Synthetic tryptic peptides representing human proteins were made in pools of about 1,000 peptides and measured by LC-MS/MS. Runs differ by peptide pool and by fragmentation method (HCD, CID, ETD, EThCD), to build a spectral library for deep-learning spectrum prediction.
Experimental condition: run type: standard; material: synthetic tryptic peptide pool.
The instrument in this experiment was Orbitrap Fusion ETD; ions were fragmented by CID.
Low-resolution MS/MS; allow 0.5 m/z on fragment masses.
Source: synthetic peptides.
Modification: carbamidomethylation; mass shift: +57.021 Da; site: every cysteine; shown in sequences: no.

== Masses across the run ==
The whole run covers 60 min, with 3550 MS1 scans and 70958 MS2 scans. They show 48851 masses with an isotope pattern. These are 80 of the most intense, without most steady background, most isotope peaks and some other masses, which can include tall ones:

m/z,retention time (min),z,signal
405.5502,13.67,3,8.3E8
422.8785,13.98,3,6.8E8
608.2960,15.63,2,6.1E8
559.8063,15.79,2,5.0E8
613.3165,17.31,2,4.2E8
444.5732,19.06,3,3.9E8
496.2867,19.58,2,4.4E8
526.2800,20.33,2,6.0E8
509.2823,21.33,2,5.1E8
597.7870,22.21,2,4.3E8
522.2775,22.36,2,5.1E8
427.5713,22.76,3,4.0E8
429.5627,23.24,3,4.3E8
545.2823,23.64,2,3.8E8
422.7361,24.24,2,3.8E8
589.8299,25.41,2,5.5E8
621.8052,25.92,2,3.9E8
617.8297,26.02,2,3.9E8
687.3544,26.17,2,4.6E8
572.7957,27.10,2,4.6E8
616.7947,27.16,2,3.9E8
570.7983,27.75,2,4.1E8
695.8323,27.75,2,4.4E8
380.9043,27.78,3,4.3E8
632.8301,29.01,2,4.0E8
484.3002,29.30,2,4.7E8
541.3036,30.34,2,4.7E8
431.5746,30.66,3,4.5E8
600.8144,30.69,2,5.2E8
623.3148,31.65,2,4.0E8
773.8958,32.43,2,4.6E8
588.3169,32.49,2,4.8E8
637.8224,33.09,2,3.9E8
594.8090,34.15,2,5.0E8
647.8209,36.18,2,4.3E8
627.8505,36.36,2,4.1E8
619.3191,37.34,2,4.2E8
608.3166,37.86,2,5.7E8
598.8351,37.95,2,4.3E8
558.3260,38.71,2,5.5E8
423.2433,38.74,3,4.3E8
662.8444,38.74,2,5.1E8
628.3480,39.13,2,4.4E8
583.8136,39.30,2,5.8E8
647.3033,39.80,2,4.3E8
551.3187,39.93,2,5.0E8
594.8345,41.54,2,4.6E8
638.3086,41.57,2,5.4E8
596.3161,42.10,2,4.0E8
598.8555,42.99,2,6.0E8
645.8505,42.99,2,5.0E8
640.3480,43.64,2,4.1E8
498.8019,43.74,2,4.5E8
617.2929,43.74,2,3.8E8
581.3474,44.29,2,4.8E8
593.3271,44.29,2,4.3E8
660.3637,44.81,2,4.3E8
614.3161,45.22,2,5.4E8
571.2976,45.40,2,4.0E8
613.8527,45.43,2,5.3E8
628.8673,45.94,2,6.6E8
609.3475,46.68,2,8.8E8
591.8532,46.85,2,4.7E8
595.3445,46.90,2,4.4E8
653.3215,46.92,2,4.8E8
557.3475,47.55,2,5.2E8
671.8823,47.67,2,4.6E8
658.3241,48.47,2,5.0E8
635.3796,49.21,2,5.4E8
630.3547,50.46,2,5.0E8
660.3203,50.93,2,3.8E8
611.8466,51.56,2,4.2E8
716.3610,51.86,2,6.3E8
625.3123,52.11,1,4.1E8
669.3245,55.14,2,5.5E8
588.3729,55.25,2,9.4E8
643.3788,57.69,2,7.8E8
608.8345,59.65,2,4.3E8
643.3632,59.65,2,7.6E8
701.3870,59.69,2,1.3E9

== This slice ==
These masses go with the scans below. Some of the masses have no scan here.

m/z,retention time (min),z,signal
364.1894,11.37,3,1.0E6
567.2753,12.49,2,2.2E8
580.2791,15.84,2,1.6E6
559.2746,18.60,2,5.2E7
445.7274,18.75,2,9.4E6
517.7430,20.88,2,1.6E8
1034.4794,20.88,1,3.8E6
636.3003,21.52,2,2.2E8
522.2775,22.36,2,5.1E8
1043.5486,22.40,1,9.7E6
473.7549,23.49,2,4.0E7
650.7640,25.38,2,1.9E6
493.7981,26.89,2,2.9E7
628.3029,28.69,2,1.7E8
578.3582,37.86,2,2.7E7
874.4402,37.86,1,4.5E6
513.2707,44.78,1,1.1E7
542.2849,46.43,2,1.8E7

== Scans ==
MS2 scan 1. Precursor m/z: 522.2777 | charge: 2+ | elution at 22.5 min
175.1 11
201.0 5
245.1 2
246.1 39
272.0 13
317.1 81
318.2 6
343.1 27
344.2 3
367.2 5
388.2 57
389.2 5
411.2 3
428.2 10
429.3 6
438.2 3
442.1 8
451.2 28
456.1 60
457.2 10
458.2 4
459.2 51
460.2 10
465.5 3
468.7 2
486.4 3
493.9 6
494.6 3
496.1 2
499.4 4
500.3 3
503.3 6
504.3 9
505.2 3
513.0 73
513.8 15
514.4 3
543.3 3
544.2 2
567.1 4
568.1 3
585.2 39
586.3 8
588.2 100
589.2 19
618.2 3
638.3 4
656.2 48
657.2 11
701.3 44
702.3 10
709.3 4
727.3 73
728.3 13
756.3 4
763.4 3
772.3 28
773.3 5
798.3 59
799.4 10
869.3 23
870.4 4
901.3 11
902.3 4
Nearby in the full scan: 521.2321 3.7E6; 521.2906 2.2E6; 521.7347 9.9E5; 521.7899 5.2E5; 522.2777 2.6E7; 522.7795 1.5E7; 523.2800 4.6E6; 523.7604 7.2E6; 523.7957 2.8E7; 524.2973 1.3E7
Match: AAEALEAAAAR (prob. 99%)
Fragment ions:
175.1 11 y1
201.0 5 ?
245.1 2 ?
246.1 39 y2
272.0 13 b3
317.1 81 y3
318.2 6 ?
343.1 27 b4
344.2 3 ?
367.2 5 ?
388.2 57 y4
389.2 5 y4+i
411.2 3 ?
428.2 10 a5
429.3 6 ?
438.2 3 b5-H2O
442.1 8 ?
451.2 28 y9²⁺
456.1 60 b5
457.2 10 b5+i
458.2 4 ?
459.2 51 y5
460.2 10 y5+i
465.5 3 ?
468.7 2 ?
486.4 3 ?
493.9 6 ?
494.6 3 ?
496.1 2 ?
499.4 4 ?
500.3 3 ?
503.3 6 ?
504.3 9 ?
505.2 3 ?
513.0 73 parent-H2O²⁺
513.8 15 ?
514.4 3 ?
543.3 3 ?
544.2 2 ?
567.1 4 b6-H2O
568.1 3 ?
585.2 39 b6
586.3 8 b6+i
588.2 100 y6
589.2 19 y6+i
618.2 3 ?
638.3 4 b7-H2O
656.2 48 b7
657.2 11 b7+i
701.3 44 y7
702.3 10 y7+i
709.3 4 b8-H2O
727.3 73 b8
728.3 13 b8+i
756.3 4 ?
763.4 3 ?
772.3 28 y8
773.3 5 y8+i
798.3 59 b9
799.4 10 b9+i
869.3 23 b10
870.4 4 b10+i
901.3 11 y9
902.3 4 y9+i

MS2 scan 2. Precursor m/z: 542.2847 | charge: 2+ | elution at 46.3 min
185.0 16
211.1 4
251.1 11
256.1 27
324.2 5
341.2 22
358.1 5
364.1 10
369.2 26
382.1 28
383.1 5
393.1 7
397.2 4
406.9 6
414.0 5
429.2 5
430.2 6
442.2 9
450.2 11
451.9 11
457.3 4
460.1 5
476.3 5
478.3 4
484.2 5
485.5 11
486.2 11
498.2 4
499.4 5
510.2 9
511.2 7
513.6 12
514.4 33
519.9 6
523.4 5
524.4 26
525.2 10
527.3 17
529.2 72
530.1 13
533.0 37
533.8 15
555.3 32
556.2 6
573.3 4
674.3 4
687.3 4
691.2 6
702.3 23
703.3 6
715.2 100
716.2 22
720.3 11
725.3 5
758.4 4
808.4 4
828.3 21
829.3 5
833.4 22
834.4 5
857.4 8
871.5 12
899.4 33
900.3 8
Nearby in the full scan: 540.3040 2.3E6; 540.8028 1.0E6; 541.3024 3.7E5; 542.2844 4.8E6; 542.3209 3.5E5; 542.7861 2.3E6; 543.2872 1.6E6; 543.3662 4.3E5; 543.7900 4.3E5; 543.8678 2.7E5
Match: LAALWFPEH (prob. 99%)
Fragment ions:
185.0 16 b2
211.1 4 ?
251.1 11 ?
256.1 27 b3
324.2 5 ?
341.2 22 a4
358.1 5 y5²⁺
364.1 10 y3-H2O
369.2 26 b4
382.1 28 y3
383.1 5 y3+i
393.1 7 ?
397.2 4 ?
406.9 6 ?
414.0 5 ?
429.2 5 ?
430.2 6 ?
442.2 9 ?
450.2 11 y7²⁺
451.9 11 ?
457.3 4 ?
460.1 5 ?
476.3 5 ?
478.3 4 ?
484.2 5 ?
485.5 11 ?
486.2 11 y8²⁺
498.2 4 ?
499.4 5 ?
510.2 9 ?
511.2 7 ?
513.6 12 ?
514.4 33 ?
519.9 6 ?
523.4 5 ?
524.4 26 ?
525.2 10 ?
527.3 17 a5
529.2 72 y4
530.1 13 y4+i
533.0 37 parent-H2O²⁺
533.8 15 ?
555.3 32 b5
556.2 6 b5+i
573.3 4 ?
674.3 4 a6
687.3 4 ?
691.2 6 ?
702.3 23 b6
703.3 6 b6+i
715.2 100 y5
716.2 22 y5+i
720.3 11 ?
725.3 5 ?
758.4 4 ?
808.4 4 ?
828.3 21 y6
829.3 5 y6+i
833.4 22 ?
834.4 5 ?
857.4 8 ?
871.5 12 ?
899.4 33 y7
900.3 8 y7+i

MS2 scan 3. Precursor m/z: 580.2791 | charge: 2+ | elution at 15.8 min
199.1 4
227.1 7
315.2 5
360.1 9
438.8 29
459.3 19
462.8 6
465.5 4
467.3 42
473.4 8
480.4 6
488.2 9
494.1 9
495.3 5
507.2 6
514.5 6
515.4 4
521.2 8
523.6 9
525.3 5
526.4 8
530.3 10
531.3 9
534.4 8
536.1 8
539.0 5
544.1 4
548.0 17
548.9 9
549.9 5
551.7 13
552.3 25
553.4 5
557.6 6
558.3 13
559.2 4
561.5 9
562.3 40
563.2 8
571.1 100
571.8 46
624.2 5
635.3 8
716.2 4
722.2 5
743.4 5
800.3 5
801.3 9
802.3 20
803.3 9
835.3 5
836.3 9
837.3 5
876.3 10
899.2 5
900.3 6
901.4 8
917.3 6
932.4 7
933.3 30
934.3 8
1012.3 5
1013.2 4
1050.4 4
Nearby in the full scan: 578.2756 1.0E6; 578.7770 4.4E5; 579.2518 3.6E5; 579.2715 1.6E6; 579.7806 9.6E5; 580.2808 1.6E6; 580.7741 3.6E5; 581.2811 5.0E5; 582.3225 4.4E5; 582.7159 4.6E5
Match: [+26.0157]-ISGPGSM[+15.9949]GAGQR (prob. 80%); or other (prob. 20%)
Fragment ions:
199.1 4 a2
227.1 7 b2
315.2 5 ?
360.1 9 y3
438.8 29 y9²⁺
459.3 19 ?
462.8 6 ?
465.5 4 ?
467.3 42 y10²⁺
473.4 8 ?
480.4 6 ?
488.2 9 y5
494.1 9 ?
495.3 5 ?
507.2 6 b6-H2O
514.5 6 ?
515.4 4 ?
521.2 8 ?
523.6 9 ?
525.3 5 b6
526.4 8 ?
530.3 10 ?
531.3 9 ?
534.4 8 ?
536.1 8 ?
539.0 5 ?
544.1 4 ?
548.0 17 ?
548.9 9 ?
549.9 5 ?
551.7 13 ?
552.3 25 ?
553.4 5 ?
557.6 6 ?
558.3 13 ?
559.2 4 ?
561.5 9 ?
562.3 40 ?
563.2 8 ?
571.1 100 parent-H2O²⁺
571.8 46 ?
624.2 5 ?
635.3 8 y6
716.2 4 ?
722.2 5 y7
743.4 5 ?
800.3 5 b9
801.3 9 ?
802.3 20 ?
803.3 9 ?
835.3 5 ?
836.3 9 ?
837.3 5 ?
876.3 10 y9
899.2 5 ?
900.3 6 ?
901.4 8 ?
917.3 6 ?
932.4 7 ?
933.3 30 y10
934.3 8 y10+i
1012.3 5 ?
1013.2 4 ?
1050.4 4 ?

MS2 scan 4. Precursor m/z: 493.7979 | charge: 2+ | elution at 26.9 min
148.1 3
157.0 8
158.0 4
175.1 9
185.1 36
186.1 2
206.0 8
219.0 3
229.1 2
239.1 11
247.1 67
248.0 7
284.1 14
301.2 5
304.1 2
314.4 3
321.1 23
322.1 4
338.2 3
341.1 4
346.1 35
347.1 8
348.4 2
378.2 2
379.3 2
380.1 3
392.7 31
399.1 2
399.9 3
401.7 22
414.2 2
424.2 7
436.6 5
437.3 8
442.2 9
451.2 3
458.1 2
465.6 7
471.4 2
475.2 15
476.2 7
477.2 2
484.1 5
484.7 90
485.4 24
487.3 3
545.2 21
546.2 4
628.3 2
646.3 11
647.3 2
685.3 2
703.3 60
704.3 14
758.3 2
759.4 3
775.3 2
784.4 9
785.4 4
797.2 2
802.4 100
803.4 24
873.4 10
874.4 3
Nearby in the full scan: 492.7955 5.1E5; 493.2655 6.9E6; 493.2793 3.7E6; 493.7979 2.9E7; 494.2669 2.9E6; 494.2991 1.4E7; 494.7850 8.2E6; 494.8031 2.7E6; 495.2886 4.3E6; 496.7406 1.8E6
Match: IAVGTPSTLK (prob. 99%)
Fragment ions:
148.1 3 ?
157.0 8 a2
158.0 4 ?
175.1 9 ?
185.1 36 b2
186.1 2 ?
206.0 8 ?
219.0 3 ?
229.1 2 ?
239.1 11 ?
247.1 67 ?
248.0 7 ?
284.1 14 b3
301.2 5 ?
304.1 2 ?
314.4 3 ?
321.1 23 ?
322.1 4 ?
338.2 3 ?
341.1 4 b4
346.1 35 ?
347.1 8 ?
348.4 2 ?
378.2 2 ?
379.3 2 ?
380.1 3 ?
392.7 31 y8-H2O²⁺
399.1 2 ?
399.9 3 ?
401.7 22 y8²⁺
414.2 2 a5
424.2 7 b5-H2O
436.6 5 ?
437.3 8 y9²⁺
442.2 9 b5
451.2 3 ?
458.1 2 ?
465.6 7 ?
471.4 2 ?
475.2 15 ?
476.2 7 ?
477.2 2 ?
484.1 5 ?
484.7 90 parent-H2O²⁺
485.4 24 ?
487.3 3 ?
545.2 21 y5
546.2 4 y5+i
628.3 2 y6-H2O
646.3 11 y6
647.3 2 y6+i
685.3 2 y7-H2O
703.3 60 y7
704.3 14 y7+i
758.3 2 ?
759.4 3 ?
775.3 2 ?
784.4 9 y8-H2O
785.4 4 ?
797.2 2 ?
802.4 100 y8
803.4 24 y8+i
873.4 10 y9
874.4 3 y9+i

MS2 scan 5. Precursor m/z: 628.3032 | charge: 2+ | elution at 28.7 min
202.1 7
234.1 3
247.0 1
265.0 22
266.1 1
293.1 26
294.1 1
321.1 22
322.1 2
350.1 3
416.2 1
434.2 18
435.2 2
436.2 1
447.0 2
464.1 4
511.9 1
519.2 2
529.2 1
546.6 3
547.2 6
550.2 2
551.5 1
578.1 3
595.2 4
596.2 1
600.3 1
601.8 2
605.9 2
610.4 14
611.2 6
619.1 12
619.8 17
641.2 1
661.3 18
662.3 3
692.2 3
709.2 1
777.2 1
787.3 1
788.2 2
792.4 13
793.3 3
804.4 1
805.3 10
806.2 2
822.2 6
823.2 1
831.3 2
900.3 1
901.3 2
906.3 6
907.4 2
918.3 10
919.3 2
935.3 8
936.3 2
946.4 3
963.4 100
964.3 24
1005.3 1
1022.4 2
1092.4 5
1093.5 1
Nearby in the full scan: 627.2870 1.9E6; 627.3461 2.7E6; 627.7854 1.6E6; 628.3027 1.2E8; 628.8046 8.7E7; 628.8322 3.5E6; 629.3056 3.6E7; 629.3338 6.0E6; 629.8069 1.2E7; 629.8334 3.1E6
Match: YEGNMNIISSK (prob. 99%)
Fragment ions:
202.1 7 ?
234.1 3 y2
247.0 1 ?
265.0 22 a2
266.1 1 ?
293.1 26 b2
294.1 1 ?
321.1 22 y3
322.1 2 ?
350.1 3 b3
416.2 1 ?
434.2 18 y4
435.2 2 y4+i
436.2 1 ?
447.0 2 ?
464.1 4 b4
511.9 1 ?
519.2 2 ?
529.2 1 ?
546.6 3 ?
547.2 6 y5
550.2 2 ?
551.5 1 ?
578.1 3 b5-NH3
595.2 4 b5
596.2 1 b5+i
600.3 1 ?
601.8 2 ?
605.9 2 ?
610.4 14 ?
611.2 6 ?
619.1 12 parent-H2O²⁺
619.8 17 ?
641.2 1 ?
661.3 18 y6
662.3 3 y6+i
692.2 3 b6-NH3
709.2 1 b6
777.2 1 ?
787.3 1 ?
788.2 2 ?
792.4 13 y7
793.3 3 y7+i
804.4 1 ?
805.3 10 b7-NH3
806.2 2 b7-NH3+i
822.2 6 b7
823.2 1 b7+i
831.3 2 ?
900.3 1 ?
901.3 2 ?
906.3 6 y8
907.4 2 ?
918.3 10 b8-NH3
919.3 2 b8-NH3+i
935.3 8 b8
936.3 2 b8+i
946.4 3 y9-NH3
963.4 100 y9
964.3 24 y9+i
1005.3 1 ?
1022.4 2 ?
1092.4 5 ?
1093.5 1 ?

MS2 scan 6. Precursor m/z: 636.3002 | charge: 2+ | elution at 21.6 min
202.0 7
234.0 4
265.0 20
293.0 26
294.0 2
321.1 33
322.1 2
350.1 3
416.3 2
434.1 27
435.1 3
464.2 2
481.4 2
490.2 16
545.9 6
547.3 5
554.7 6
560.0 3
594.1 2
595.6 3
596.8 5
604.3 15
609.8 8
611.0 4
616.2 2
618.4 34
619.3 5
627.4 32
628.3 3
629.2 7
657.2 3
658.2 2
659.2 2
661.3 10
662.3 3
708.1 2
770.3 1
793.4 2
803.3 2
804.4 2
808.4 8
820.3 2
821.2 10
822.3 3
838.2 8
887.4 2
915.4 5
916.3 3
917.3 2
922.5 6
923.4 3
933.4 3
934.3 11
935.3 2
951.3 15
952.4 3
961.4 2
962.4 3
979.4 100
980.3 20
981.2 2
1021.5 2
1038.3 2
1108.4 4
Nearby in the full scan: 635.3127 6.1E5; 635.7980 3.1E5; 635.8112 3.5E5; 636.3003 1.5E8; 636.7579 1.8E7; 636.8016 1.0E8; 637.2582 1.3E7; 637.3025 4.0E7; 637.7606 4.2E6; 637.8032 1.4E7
Compared with scan 5, the neutral mass is about 15.99 Da heavier. The peaks in common include scan 5's b2, b3, b4, y2, y3, y4, y5 and y6. Moved by the same mass: that scan's b7 to 838.2, b8 to 951.3, y7 to 808.4, y8 to 922.5, y9 to 979.4.
Match: YEGNM[+15.9949]NIISSK (prob. 99%)
Fragment ions:
202.0 7 ?
234.0 4 y2
265.0 20 a2
293.0 26 b2
294.0 2 ?
321.1 33 y3
322.1 2 ?
350.1 3 b3
416.3 2 ?
434.1 27 y4
435.1 3 y4+i
464.2 2 b4
481.4 2 ?
490.2 16 y9²⁺
545.9 6 ?
547.3 5 y5
554.7 6 y10²⁺
560.0 3 ?
594.1 2 b5-NH3
595.6 3 ?
596.8 5 ?
604.3 15 ?
609.8 8 ?
611.0 4 ?
616.2 2 ?
618.4 34 ?
619.3 5 ?
627.4 32 parent-H2O²⁺
628.3 3 ?
629.2 7 ?
657.2 3 ?
658.2 2 ?
659.2 2 ?
661.3 10 y6
662.3 3 y6+i
708.1 2 ?
770.3 1 ?
793.4 2 ?
803.3 2 ?
804.4 2 ?
808.4 8 y7
820.3 2 b7-H2O
821.2 10 b7-NH3
822.3 3 b7-NH3+i
838.2 8 b7
887.4 2 ?
915.4 5 ?
916.3 3 ?
917.3 2 ?
922.5 6 y8
923.4 3 y8+i
933.4 3 b8-H2O
934.3 11 b8-NH3
935.3 2 b8-NH3+i
951.3 15 b8
952.4 3 b8+i
961.4 2 y9-H2O
962.4 3 y9-NH3
979.4 100 y9
980.3 20 y9+i
981.2 2 ?
1021.5 2 ?
1038.3 2 b9
1108.4 4 ?

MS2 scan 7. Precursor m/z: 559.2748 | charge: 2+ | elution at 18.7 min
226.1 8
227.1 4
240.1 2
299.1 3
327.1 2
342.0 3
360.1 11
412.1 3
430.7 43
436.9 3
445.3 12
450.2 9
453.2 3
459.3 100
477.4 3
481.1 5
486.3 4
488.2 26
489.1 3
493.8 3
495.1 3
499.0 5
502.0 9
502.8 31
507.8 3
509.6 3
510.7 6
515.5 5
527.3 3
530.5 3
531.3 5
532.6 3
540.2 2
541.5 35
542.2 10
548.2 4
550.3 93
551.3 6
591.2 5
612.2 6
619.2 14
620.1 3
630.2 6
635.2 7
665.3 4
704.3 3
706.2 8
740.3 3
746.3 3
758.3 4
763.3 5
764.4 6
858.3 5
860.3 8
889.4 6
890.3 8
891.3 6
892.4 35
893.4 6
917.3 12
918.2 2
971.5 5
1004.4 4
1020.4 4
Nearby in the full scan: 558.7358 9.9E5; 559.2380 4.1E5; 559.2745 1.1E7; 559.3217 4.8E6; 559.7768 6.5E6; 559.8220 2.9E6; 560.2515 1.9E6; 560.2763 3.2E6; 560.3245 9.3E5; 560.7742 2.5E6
Match: ISGPGSMGAGQR (prob. 99%)
Fragment ions:
226.1 8 ?
227.1 4 ?
240.1 2 b3-H2O
299.1 3 ?
327.1 2 a4
342.0 3 ?
360.1 11 y3
412.1 3 b5
430.7 43 y9²⁺
436.9 3 ?
445.3 12 ?
450.2 9 y10-H2O²⁺
453.2 3 ?
459.3 100 y10²⁺
477.4 3 ?
481.1 5 b6-H2O
486.3 4 ?
488.2 26 y5
489.1 3 y5+i
493.8 3 ?
495.1 3 ?
499.0 5 ?
502.0 9 ?
502.8 31 y11²⁺
507.8 3 ?
509.6 3 ?
510.7 6 ?
515.5 5 ?
527.3 3 ?
530.5 3 ?
531.3 5 ?
532.6 3 ?
540.2 2 ?
541.5 35 ?
542.2 10 ?
548.2 4 ?
550.3 93 parent-H2O²⁺
551.3 6 ?
591.2 5 ?
612.2 6 b7-H2O
619.2 14 y6
620.1 3 y6+i
630.2 6 b7
635.2 7 ?
665.3 4 ?
704.3 3 ?
706.2 8 y7
740.3 3 b9-H2O
746.3 3 y8-NH3
758.3 4 b9
763.3 5 y8
764.4 6 ?
858.3 5 ?
860.3 8 y9
889.4 6 ?
890.3 8 ?
891.3 6 ?
892.4 35 ?
893.4 6 ?
917.3 12 y10
918.2 2 y10+i
971.5 5 ?
1004.4 4 y11
1020.4 4 ?

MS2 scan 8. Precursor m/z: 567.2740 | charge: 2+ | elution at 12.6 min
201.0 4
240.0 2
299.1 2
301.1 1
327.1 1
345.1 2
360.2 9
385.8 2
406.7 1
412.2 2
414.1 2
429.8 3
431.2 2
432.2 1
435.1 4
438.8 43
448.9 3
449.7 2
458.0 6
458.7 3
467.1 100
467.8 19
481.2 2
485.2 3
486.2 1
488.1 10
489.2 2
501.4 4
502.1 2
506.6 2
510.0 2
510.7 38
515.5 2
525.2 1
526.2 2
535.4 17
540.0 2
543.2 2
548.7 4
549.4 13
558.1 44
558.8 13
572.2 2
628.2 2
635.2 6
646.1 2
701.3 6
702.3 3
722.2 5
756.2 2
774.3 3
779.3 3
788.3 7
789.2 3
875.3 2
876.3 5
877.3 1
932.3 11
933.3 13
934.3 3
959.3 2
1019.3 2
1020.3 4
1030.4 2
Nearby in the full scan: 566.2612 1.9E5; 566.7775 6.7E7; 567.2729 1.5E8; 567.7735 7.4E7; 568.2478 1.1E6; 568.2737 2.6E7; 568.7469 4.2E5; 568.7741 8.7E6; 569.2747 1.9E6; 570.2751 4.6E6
Against scan 7, this peptide measures about 16.00 Da heavier. The peaks in common include that scan's y3 and y5. Shifted by that mass: that scan's b7 to 646.1, b9 to 774.3, y6 to 635.2, y7 to 722.2, y8 to 779.3.
Match: ISGPGSM[+15.9949]GAGQR (prob. 99%)
Fragment ions:
201.0 4 b2
240.0 2 b3-H2O
299.1 2 ?
301.1 1 ?
327.1 1 ?
345.1 2 ?
360.2 9 y3
385.8 2 ?
406.7 1 ?
412.2 2 ?
414.1 2 ?
429.8 3 ?
431.2 2 y4
432.2 1 ?
435.1 4 ?
438.8 43 y9²⁺
448.9 3 ?
449.7 2 ?
458.0 6 ?
458.7 3 ?
467.1 100 y10²⁺
467.8 19 ?
481.2 2 ?
485.2 3 ?
486.2 1 ?
488.1 10 y5
489.2 2 y5+i
501.4 4 ?
502.1 2 ?
506.6 2 ?
510.0 2 ?
510.7 38 y11²⁺
515.5 2 ?
525.2 1 ?
526.2 2 ?
535.4 17 ?
540.0 2 ?
543.2 2 ?
548.7 4 ?
549.4 13 ?
558.1 44 parent-H2O²⁺
558.8 13 ?
572.2 2 ?
628.2 2 ?
635.2 6 y6
646.1 2 b7
701.3 6 ?
702.3 3 ?
722.2 5 y7
756.2 2 b9-H2O
774.3 3 b9
779.3 3 y8
788.3 7 ?
789.2 3 ?
875.3 2 ?
876.3 5 y9
877.3 1 y9+i
932.3 11 ?
933.3 13 y10
934.3 3 y10+i
959.3 2 b11
1019.3 2 ?
1020.3 4 y11
1030.4 2 ?

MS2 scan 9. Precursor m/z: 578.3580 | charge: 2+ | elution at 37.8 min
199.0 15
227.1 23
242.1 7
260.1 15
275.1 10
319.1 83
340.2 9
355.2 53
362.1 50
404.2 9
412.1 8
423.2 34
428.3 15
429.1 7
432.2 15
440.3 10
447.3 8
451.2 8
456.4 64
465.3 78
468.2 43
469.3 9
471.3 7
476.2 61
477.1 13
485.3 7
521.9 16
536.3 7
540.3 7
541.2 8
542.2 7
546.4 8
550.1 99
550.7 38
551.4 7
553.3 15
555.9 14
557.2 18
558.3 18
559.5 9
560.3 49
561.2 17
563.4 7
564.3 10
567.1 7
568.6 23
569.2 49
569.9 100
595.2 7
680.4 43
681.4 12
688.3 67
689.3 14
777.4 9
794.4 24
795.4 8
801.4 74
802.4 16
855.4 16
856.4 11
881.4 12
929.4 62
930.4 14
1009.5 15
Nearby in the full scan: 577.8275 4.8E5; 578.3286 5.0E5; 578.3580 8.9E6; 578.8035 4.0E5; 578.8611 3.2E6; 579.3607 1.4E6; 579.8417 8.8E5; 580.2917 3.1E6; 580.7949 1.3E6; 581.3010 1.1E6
Match: ILQILVNSGAK (prob. 99%)
Fragment ions:
199.0 15 a2
227.1 23 b2
242.1 7 ?
260.1 15 ?
275.1 10 y3
319.1 83 ?
340.2 9 ?
355.2 53 b3
362.1 50 y4
404.2 9 ?
412.1 8 ?
423.2 34 ?
428.3 15 ?
429.1 7 ?
432.2 15 ?
440.3 10 a4
447.3 8 ?
451.2 8 b4-NH3
456.4 64 ?
465.3 78 y9²⁺
468.2 43 b4
469.3 9 b4+i
471.3 7 ?
476.2 61 y5
477.1 13 y5+i
485.3 7 ?
521.9 16 y10²⁺
536.3 7 ?
540.3 7 ?
541.2 8 ?
542.2 7 ?
546.4 8 ?
550.1 99 ?
550.7 38 ?
551.4 7 ?
553.3 15 a5
555.9 14 ?
557.2 18 ?
558.3 18 ?
559.5 9 ?
560.3 49 ?
561.2 17 ?
563.4 7 b5-H2O
564.3 10 b5-NH3
567.1 7 ?
568.6 23 ?
569.2 49 parent-H2O²⁺
569.9 100 ?
595.2 7 ?
680.4 43 b6
681.4 12 b6+i
688.3 67 y7
689.3 14 y7+i
777.4 9 b7-NH3
794.4 24 b7
795.4 8 b7+i
801.4 74 y8
802.4 16 y8+i
855.4 16 ?
856.4 11 ?
881.4 12 b8
929.4 62 y9
930.4 14 y9+i
1009.5 15 b10

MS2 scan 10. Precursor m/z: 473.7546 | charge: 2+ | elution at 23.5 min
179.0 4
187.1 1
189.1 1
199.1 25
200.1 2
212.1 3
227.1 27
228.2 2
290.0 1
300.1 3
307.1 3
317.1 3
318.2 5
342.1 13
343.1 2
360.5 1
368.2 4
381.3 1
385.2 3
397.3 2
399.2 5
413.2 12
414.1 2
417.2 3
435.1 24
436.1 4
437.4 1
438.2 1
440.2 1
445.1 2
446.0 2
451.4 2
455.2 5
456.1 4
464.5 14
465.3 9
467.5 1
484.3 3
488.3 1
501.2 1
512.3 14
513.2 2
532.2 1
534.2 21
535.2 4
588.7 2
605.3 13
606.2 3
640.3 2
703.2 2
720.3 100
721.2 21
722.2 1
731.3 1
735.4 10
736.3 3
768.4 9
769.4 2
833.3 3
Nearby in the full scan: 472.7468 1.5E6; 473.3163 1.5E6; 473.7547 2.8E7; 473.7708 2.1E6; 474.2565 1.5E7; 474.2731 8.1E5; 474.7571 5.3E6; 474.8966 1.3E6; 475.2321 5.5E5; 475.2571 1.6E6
Match: LLDAVKQC (prob. 99%)
Fragment ions:
179.0 4 y1
187.1 1 ?
189.1 1 ?
199.1 25 a2
200.1 2 ?
212.1 3 ?
227.1 27 b2
228.2 2 ?
290.0 1 ?
300.1 3 ?
307.1 3 y2
317.1 3 ?
318.2 5 ?
342.1 13 b3
343.1 2 ?
360.5 1 ?
368.2 4 ?
381.3 1 ?
385.2 3 ?
397.3 2 ?
399.2 5 ?
413.2 12 b4
414.1 2 b4+i
417.2 3 ?
435.1 24 y3
436.1 4 y3+i
437.4 1 ?
438.2 1 ?
440.2 1 ?
445.1 2 ?
446.0 2 ?
451.4 2 ?
455.2 5 ?
456.1 4 ?
464.5 14 parent-H2O²⁺
465.3 9 ?
467.5 1 ?
484.3 3 a5
488.3 1 ?
501.2 1 ?
512.3 14 b5
513.2 2 b5+i
532.2 1 ?
534.2 21 y4
535.2 4 y4+i
588.7 2 ?
605.3 13 y5
606.2 3 y5+i
640.3 2 ?
703.2 2 y6-NH3
720.3 100 y6
721.2 21 y6+i
722.2 1 ?
731.3 1 ?
735.4 10 ?
736.3 3 ?
768.4 9 b7
769.4 2 b7+i
833.3 3 y7

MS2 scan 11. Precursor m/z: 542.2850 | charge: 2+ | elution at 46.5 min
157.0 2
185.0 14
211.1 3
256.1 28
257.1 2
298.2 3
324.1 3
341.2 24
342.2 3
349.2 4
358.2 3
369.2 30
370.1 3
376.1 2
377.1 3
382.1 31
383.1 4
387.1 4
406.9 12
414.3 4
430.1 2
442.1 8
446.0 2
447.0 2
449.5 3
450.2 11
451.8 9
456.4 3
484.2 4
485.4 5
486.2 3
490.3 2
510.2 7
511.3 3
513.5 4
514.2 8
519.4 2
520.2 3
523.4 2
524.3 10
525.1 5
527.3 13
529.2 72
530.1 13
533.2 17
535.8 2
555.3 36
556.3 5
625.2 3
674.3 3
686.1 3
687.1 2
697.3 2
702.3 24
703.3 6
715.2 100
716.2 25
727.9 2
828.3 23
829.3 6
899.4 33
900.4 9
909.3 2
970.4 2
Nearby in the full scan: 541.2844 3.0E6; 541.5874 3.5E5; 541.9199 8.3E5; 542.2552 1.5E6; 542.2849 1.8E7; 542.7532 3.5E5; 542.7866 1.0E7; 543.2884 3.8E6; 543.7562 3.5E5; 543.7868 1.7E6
The same precursor as scan 2 and at about the same time. The peaks in common include that scan's b6, y3, y4, y5, y5²⁺, y6, y7 and y7²⁺.
Match: LAALWFPEH (prob. 99%)
Fragment ions:
157.0 2 a2
185.0 14 b2
211.1 3 ?
256.1 28 b3
257.1 2 ?
298.2 3 ?
324.1 3 ?
341.2 24 a4
342.2 3 ?
349.2 4 ?
358.2 3 y5²⁺
369.2 30 b4
370.1 3 b4+i
376.1 2 ?
377.1 3 ?
382.1 31 y3
383.1 4 y3+i
387.1 4 ?
406.9 12 ?
414.3 4 ?
430.1 2 ?
442.1 8 ?
446.0 2 ?
447.0 2 ?
449.5 3 ?
450.2 11 y7²⁺
451.8 9 ?
456.4 3 ?
484.2 4 ?
485.4 5 ?
486.2 3 ?
490.3 2 ?
510.2 7 ?
511.3 3 ?
513.5 4 ?
514.2 8 ?
519.4 2 ?
520.2 3 ?
523.4 2 ?
524.3 10 ?
525.1 5 ?
527.3 13 a5
529.2 72 y4
530.1 13 y4+i
533.2 17 parent-H2O²⁺
535.8 2 ?
555.3 36 b5
556.3 5 b5+i
625.2 3 ?
674.3 3 a6
686.1 3 ?
687.1 2 ?
697.3 2 y5-H2O
702.3 24 b6
703.3 6 b6+i
715.2 100 y5
716.2 25 y5+i
727.9 2 ?
828.3 23 y6
829.3 6 y6+i
899.4 33 y7
900.4 9 y7+i
909.3 2 ?
970.4 2 y8

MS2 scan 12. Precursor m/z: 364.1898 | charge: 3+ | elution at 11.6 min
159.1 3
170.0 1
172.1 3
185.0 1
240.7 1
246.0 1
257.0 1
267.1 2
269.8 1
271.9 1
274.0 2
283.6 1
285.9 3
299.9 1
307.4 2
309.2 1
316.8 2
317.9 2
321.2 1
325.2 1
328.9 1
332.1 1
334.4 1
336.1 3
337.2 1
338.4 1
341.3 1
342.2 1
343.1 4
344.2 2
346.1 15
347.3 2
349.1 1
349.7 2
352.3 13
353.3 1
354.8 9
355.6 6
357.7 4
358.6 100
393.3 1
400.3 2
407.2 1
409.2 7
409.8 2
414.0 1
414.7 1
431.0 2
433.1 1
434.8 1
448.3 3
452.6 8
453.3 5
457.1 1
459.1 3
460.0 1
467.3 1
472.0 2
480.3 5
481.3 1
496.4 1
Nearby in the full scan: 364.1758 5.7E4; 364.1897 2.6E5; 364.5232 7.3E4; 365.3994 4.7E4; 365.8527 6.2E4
Match: WSTVHHPAR (prob. 99%)
Fragment ions:
159.1 3 ?
170.0 1 ?
172.1 3 ?
185.0 1 ?
240.7 1 ?
246.0 1 ?
257.0 1 ?
267.1 2 ?
269.8 1 ?
271.9 1 ?
274.0 2 ?
283.6 1 ?
285.9 3 ?
299.9 1 ?
307.4 2 ?
309.2 1 ?
316.8 2 ?
317.9 2 ?
321.2 1 ?
325.2 1 ?
328.9 1 ?
332.1 1 ?
334.4 1 ?
336.1 3 ?
337.2 1 ?
338.4 1 ?
341.3 1 ?
342.2 1 ?
343.1 4 y3
344.2 2 ?
346.1 15 ?
347.3 2 ?
349.1 1 ?
349.7 2 ?
352.3 13 ?
353.3 1 ?
354.8 9 ?
355.6 6 ?
357.7 4 ?
358.6 100 ?
393.3 1 ?
400.3 2 ?
407.2 1 ?
409.2 7 y7²⁺
409.8 2 ?
414.0 1 ?
414.7 1 ?
431.0 2 ?
433.1 1 ?
434.8 1 ?
448.3 3 ?
452.6 8 ?
453.3 5 ?
457.1 1 ?
459.1 3 ?
460.0 1 ?
467.3 1 ?
472.0 2 ?
480.3 5 y4
481.3 1 y4+i
496.4 1 ?

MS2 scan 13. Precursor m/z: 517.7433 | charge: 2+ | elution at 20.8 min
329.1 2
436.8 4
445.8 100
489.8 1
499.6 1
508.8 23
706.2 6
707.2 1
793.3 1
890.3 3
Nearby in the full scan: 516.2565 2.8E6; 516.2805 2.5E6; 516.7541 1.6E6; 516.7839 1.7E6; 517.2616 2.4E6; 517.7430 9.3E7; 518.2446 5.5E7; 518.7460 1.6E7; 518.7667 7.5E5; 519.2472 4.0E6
Match: GSPSPDFAEK (prob. 90%)
Fragment ions:
329.1 2 ?
436.8 4 y8-H2O²⁺
445.8 100 y8²⁺
489.8 1 ?
499.6 1 ?
508.8 23 parent-H2O²⁺
706.2 6 y6
707.2 1 y6+i
793.3 1 ?
890.3 3 y8

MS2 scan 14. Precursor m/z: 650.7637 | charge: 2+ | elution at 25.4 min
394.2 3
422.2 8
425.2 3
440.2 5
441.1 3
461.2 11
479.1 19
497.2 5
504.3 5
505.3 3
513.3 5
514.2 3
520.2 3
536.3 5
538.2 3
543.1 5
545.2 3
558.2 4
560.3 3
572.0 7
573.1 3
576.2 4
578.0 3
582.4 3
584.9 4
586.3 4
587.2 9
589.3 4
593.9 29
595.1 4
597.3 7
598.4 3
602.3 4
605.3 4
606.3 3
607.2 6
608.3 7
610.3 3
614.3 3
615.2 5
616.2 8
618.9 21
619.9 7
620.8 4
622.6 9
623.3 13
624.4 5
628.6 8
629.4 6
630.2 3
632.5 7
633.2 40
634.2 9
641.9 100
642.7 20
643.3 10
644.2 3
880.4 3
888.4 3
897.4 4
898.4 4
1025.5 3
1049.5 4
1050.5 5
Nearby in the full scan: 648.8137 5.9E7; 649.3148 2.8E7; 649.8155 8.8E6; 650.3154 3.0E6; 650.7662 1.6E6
Match: none found

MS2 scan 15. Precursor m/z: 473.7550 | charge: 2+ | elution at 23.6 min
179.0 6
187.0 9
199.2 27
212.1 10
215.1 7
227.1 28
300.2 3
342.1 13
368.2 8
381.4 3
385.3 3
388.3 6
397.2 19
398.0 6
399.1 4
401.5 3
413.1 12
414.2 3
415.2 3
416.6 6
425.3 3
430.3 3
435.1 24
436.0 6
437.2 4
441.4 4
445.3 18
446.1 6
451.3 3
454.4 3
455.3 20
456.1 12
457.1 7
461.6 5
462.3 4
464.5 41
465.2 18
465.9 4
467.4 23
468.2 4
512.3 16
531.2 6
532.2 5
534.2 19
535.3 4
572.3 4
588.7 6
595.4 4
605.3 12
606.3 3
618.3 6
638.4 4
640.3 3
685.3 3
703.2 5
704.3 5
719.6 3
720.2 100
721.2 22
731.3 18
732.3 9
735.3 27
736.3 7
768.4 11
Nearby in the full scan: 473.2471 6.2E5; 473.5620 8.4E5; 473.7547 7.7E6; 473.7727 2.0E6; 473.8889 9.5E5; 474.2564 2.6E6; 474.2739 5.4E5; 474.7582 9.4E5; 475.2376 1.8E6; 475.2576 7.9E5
Same precursor as scan 10 and at about the same time. The peaks in common include that scan's b4, b5, b7, y1, y3, y4, y5 and y6.
Match: LLDAVKQC (prob. 99%)
Fragment ions:
179.0 6 y1
187.0 9 ?
199.2 27 a2
212.1 10 ?
215.1 7 ?
227.1 28 b2
300.2 3 ?
342.1 13 b3
368.2 8 ?
381.4 3 ?
385.3 3 ?
388.3 6 ?
397.2 19 ?
398.0 6 ?
399.1 4 ?
401.5 3 ?
413.1 12 b4
414.2 3 b4+i
415.2 3 ?
416.6 6 ?
425.3 3 ?
430.3 3 ?
435.1 24 y3
436.0 6 y3+i
437.2 4 ?
441.4 4 ?
445.3 18 ?
446.1 6 ?
451.3 3 ?
454.4 3 ?
455.3 20 ?
456.1 12 ?
457.1 7 ?
461.6 5 ?
462.3 4 ?
464.5 41 parent-H2O²⁺
465.2 18 ?
465.9 4 ?
467.4 23 ?
468.2 4 ?
512.3 16 b5
531.2 6 ?
532.2 5 ?
534.2 19 y4
535.3 4 y4+i
572.3 4 ?
588.7 6 ?
595.4 4 ?
605.3 12 y5
606.3 3 y5+i
618.3 6 ?
638.4 4 ?
640.3 3 b6
685.3 3 ?
703.2 5 y6-NH3
704.3 5 ?
719.6 3 ?
720.2 100 y6
721.2 22 y6+i
731.3 18 ?
732.3 9 ?
735.3 27 ?
736.3 7 ?
768.4 11 b7

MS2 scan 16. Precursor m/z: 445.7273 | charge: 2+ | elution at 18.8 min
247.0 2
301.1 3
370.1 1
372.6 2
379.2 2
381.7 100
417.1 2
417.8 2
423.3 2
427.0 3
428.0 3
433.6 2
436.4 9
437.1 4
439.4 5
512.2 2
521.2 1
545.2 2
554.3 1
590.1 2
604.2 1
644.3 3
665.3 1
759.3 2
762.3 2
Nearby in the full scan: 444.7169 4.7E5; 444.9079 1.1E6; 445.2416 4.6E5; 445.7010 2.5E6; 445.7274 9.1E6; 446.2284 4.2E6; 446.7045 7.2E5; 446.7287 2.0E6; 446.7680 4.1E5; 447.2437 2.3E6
Match: GAPGSAAGFR (prob. 99%)
Fragment ions:
247.0 2 ?
301.1 3 ?
370.1 1 b5
372.6 2 y8-H2O²⁺
379.2 2 y3
381.7 100 y8²⁺
417.1 2 y9²⁺
417.8 2 ?
423.3 2 ?
427.0 3 ?
428.0 3 ?
433.6 2 ?
436.4 9 parent-H2O²⁺
437.1 4 ?
439.4 5 ?
512.2 2 b7
521.2 1 ?
545.2 2 ?
554.3 1 ?
590.1 2 ?
604.2 1 ?
644.3 3 ?
665.3 1 ?
759.3 2 ?
762.3 2 ?

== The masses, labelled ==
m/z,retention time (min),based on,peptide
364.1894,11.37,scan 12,WSTVHHPAR
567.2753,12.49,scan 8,ISGPGSM[+15.9949]GAGQR
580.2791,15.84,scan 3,[+26.0157]-ISGPGSM[+15.9949]GAGQR (uncertain)
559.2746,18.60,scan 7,ISGPGSMGAGQR
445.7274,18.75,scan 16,GAPGSAAGFR
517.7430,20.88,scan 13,GSPSPDFAEK
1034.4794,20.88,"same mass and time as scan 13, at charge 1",GSPSPDFAEK
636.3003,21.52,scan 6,YEGNM[+15.9949]NIISSK
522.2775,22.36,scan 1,AAEALEAAAAR
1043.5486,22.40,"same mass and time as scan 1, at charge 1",AAEALEAAAAR
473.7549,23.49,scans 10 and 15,LLDAVKQC
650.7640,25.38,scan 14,not assigned
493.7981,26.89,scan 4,IAVGTPSTLK
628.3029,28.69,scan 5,YEGNMNIISSK
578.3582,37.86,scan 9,ILQILVNSGAK
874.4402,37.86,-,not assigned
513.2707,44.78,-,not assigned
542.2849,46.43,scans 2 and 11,LAALWFPEH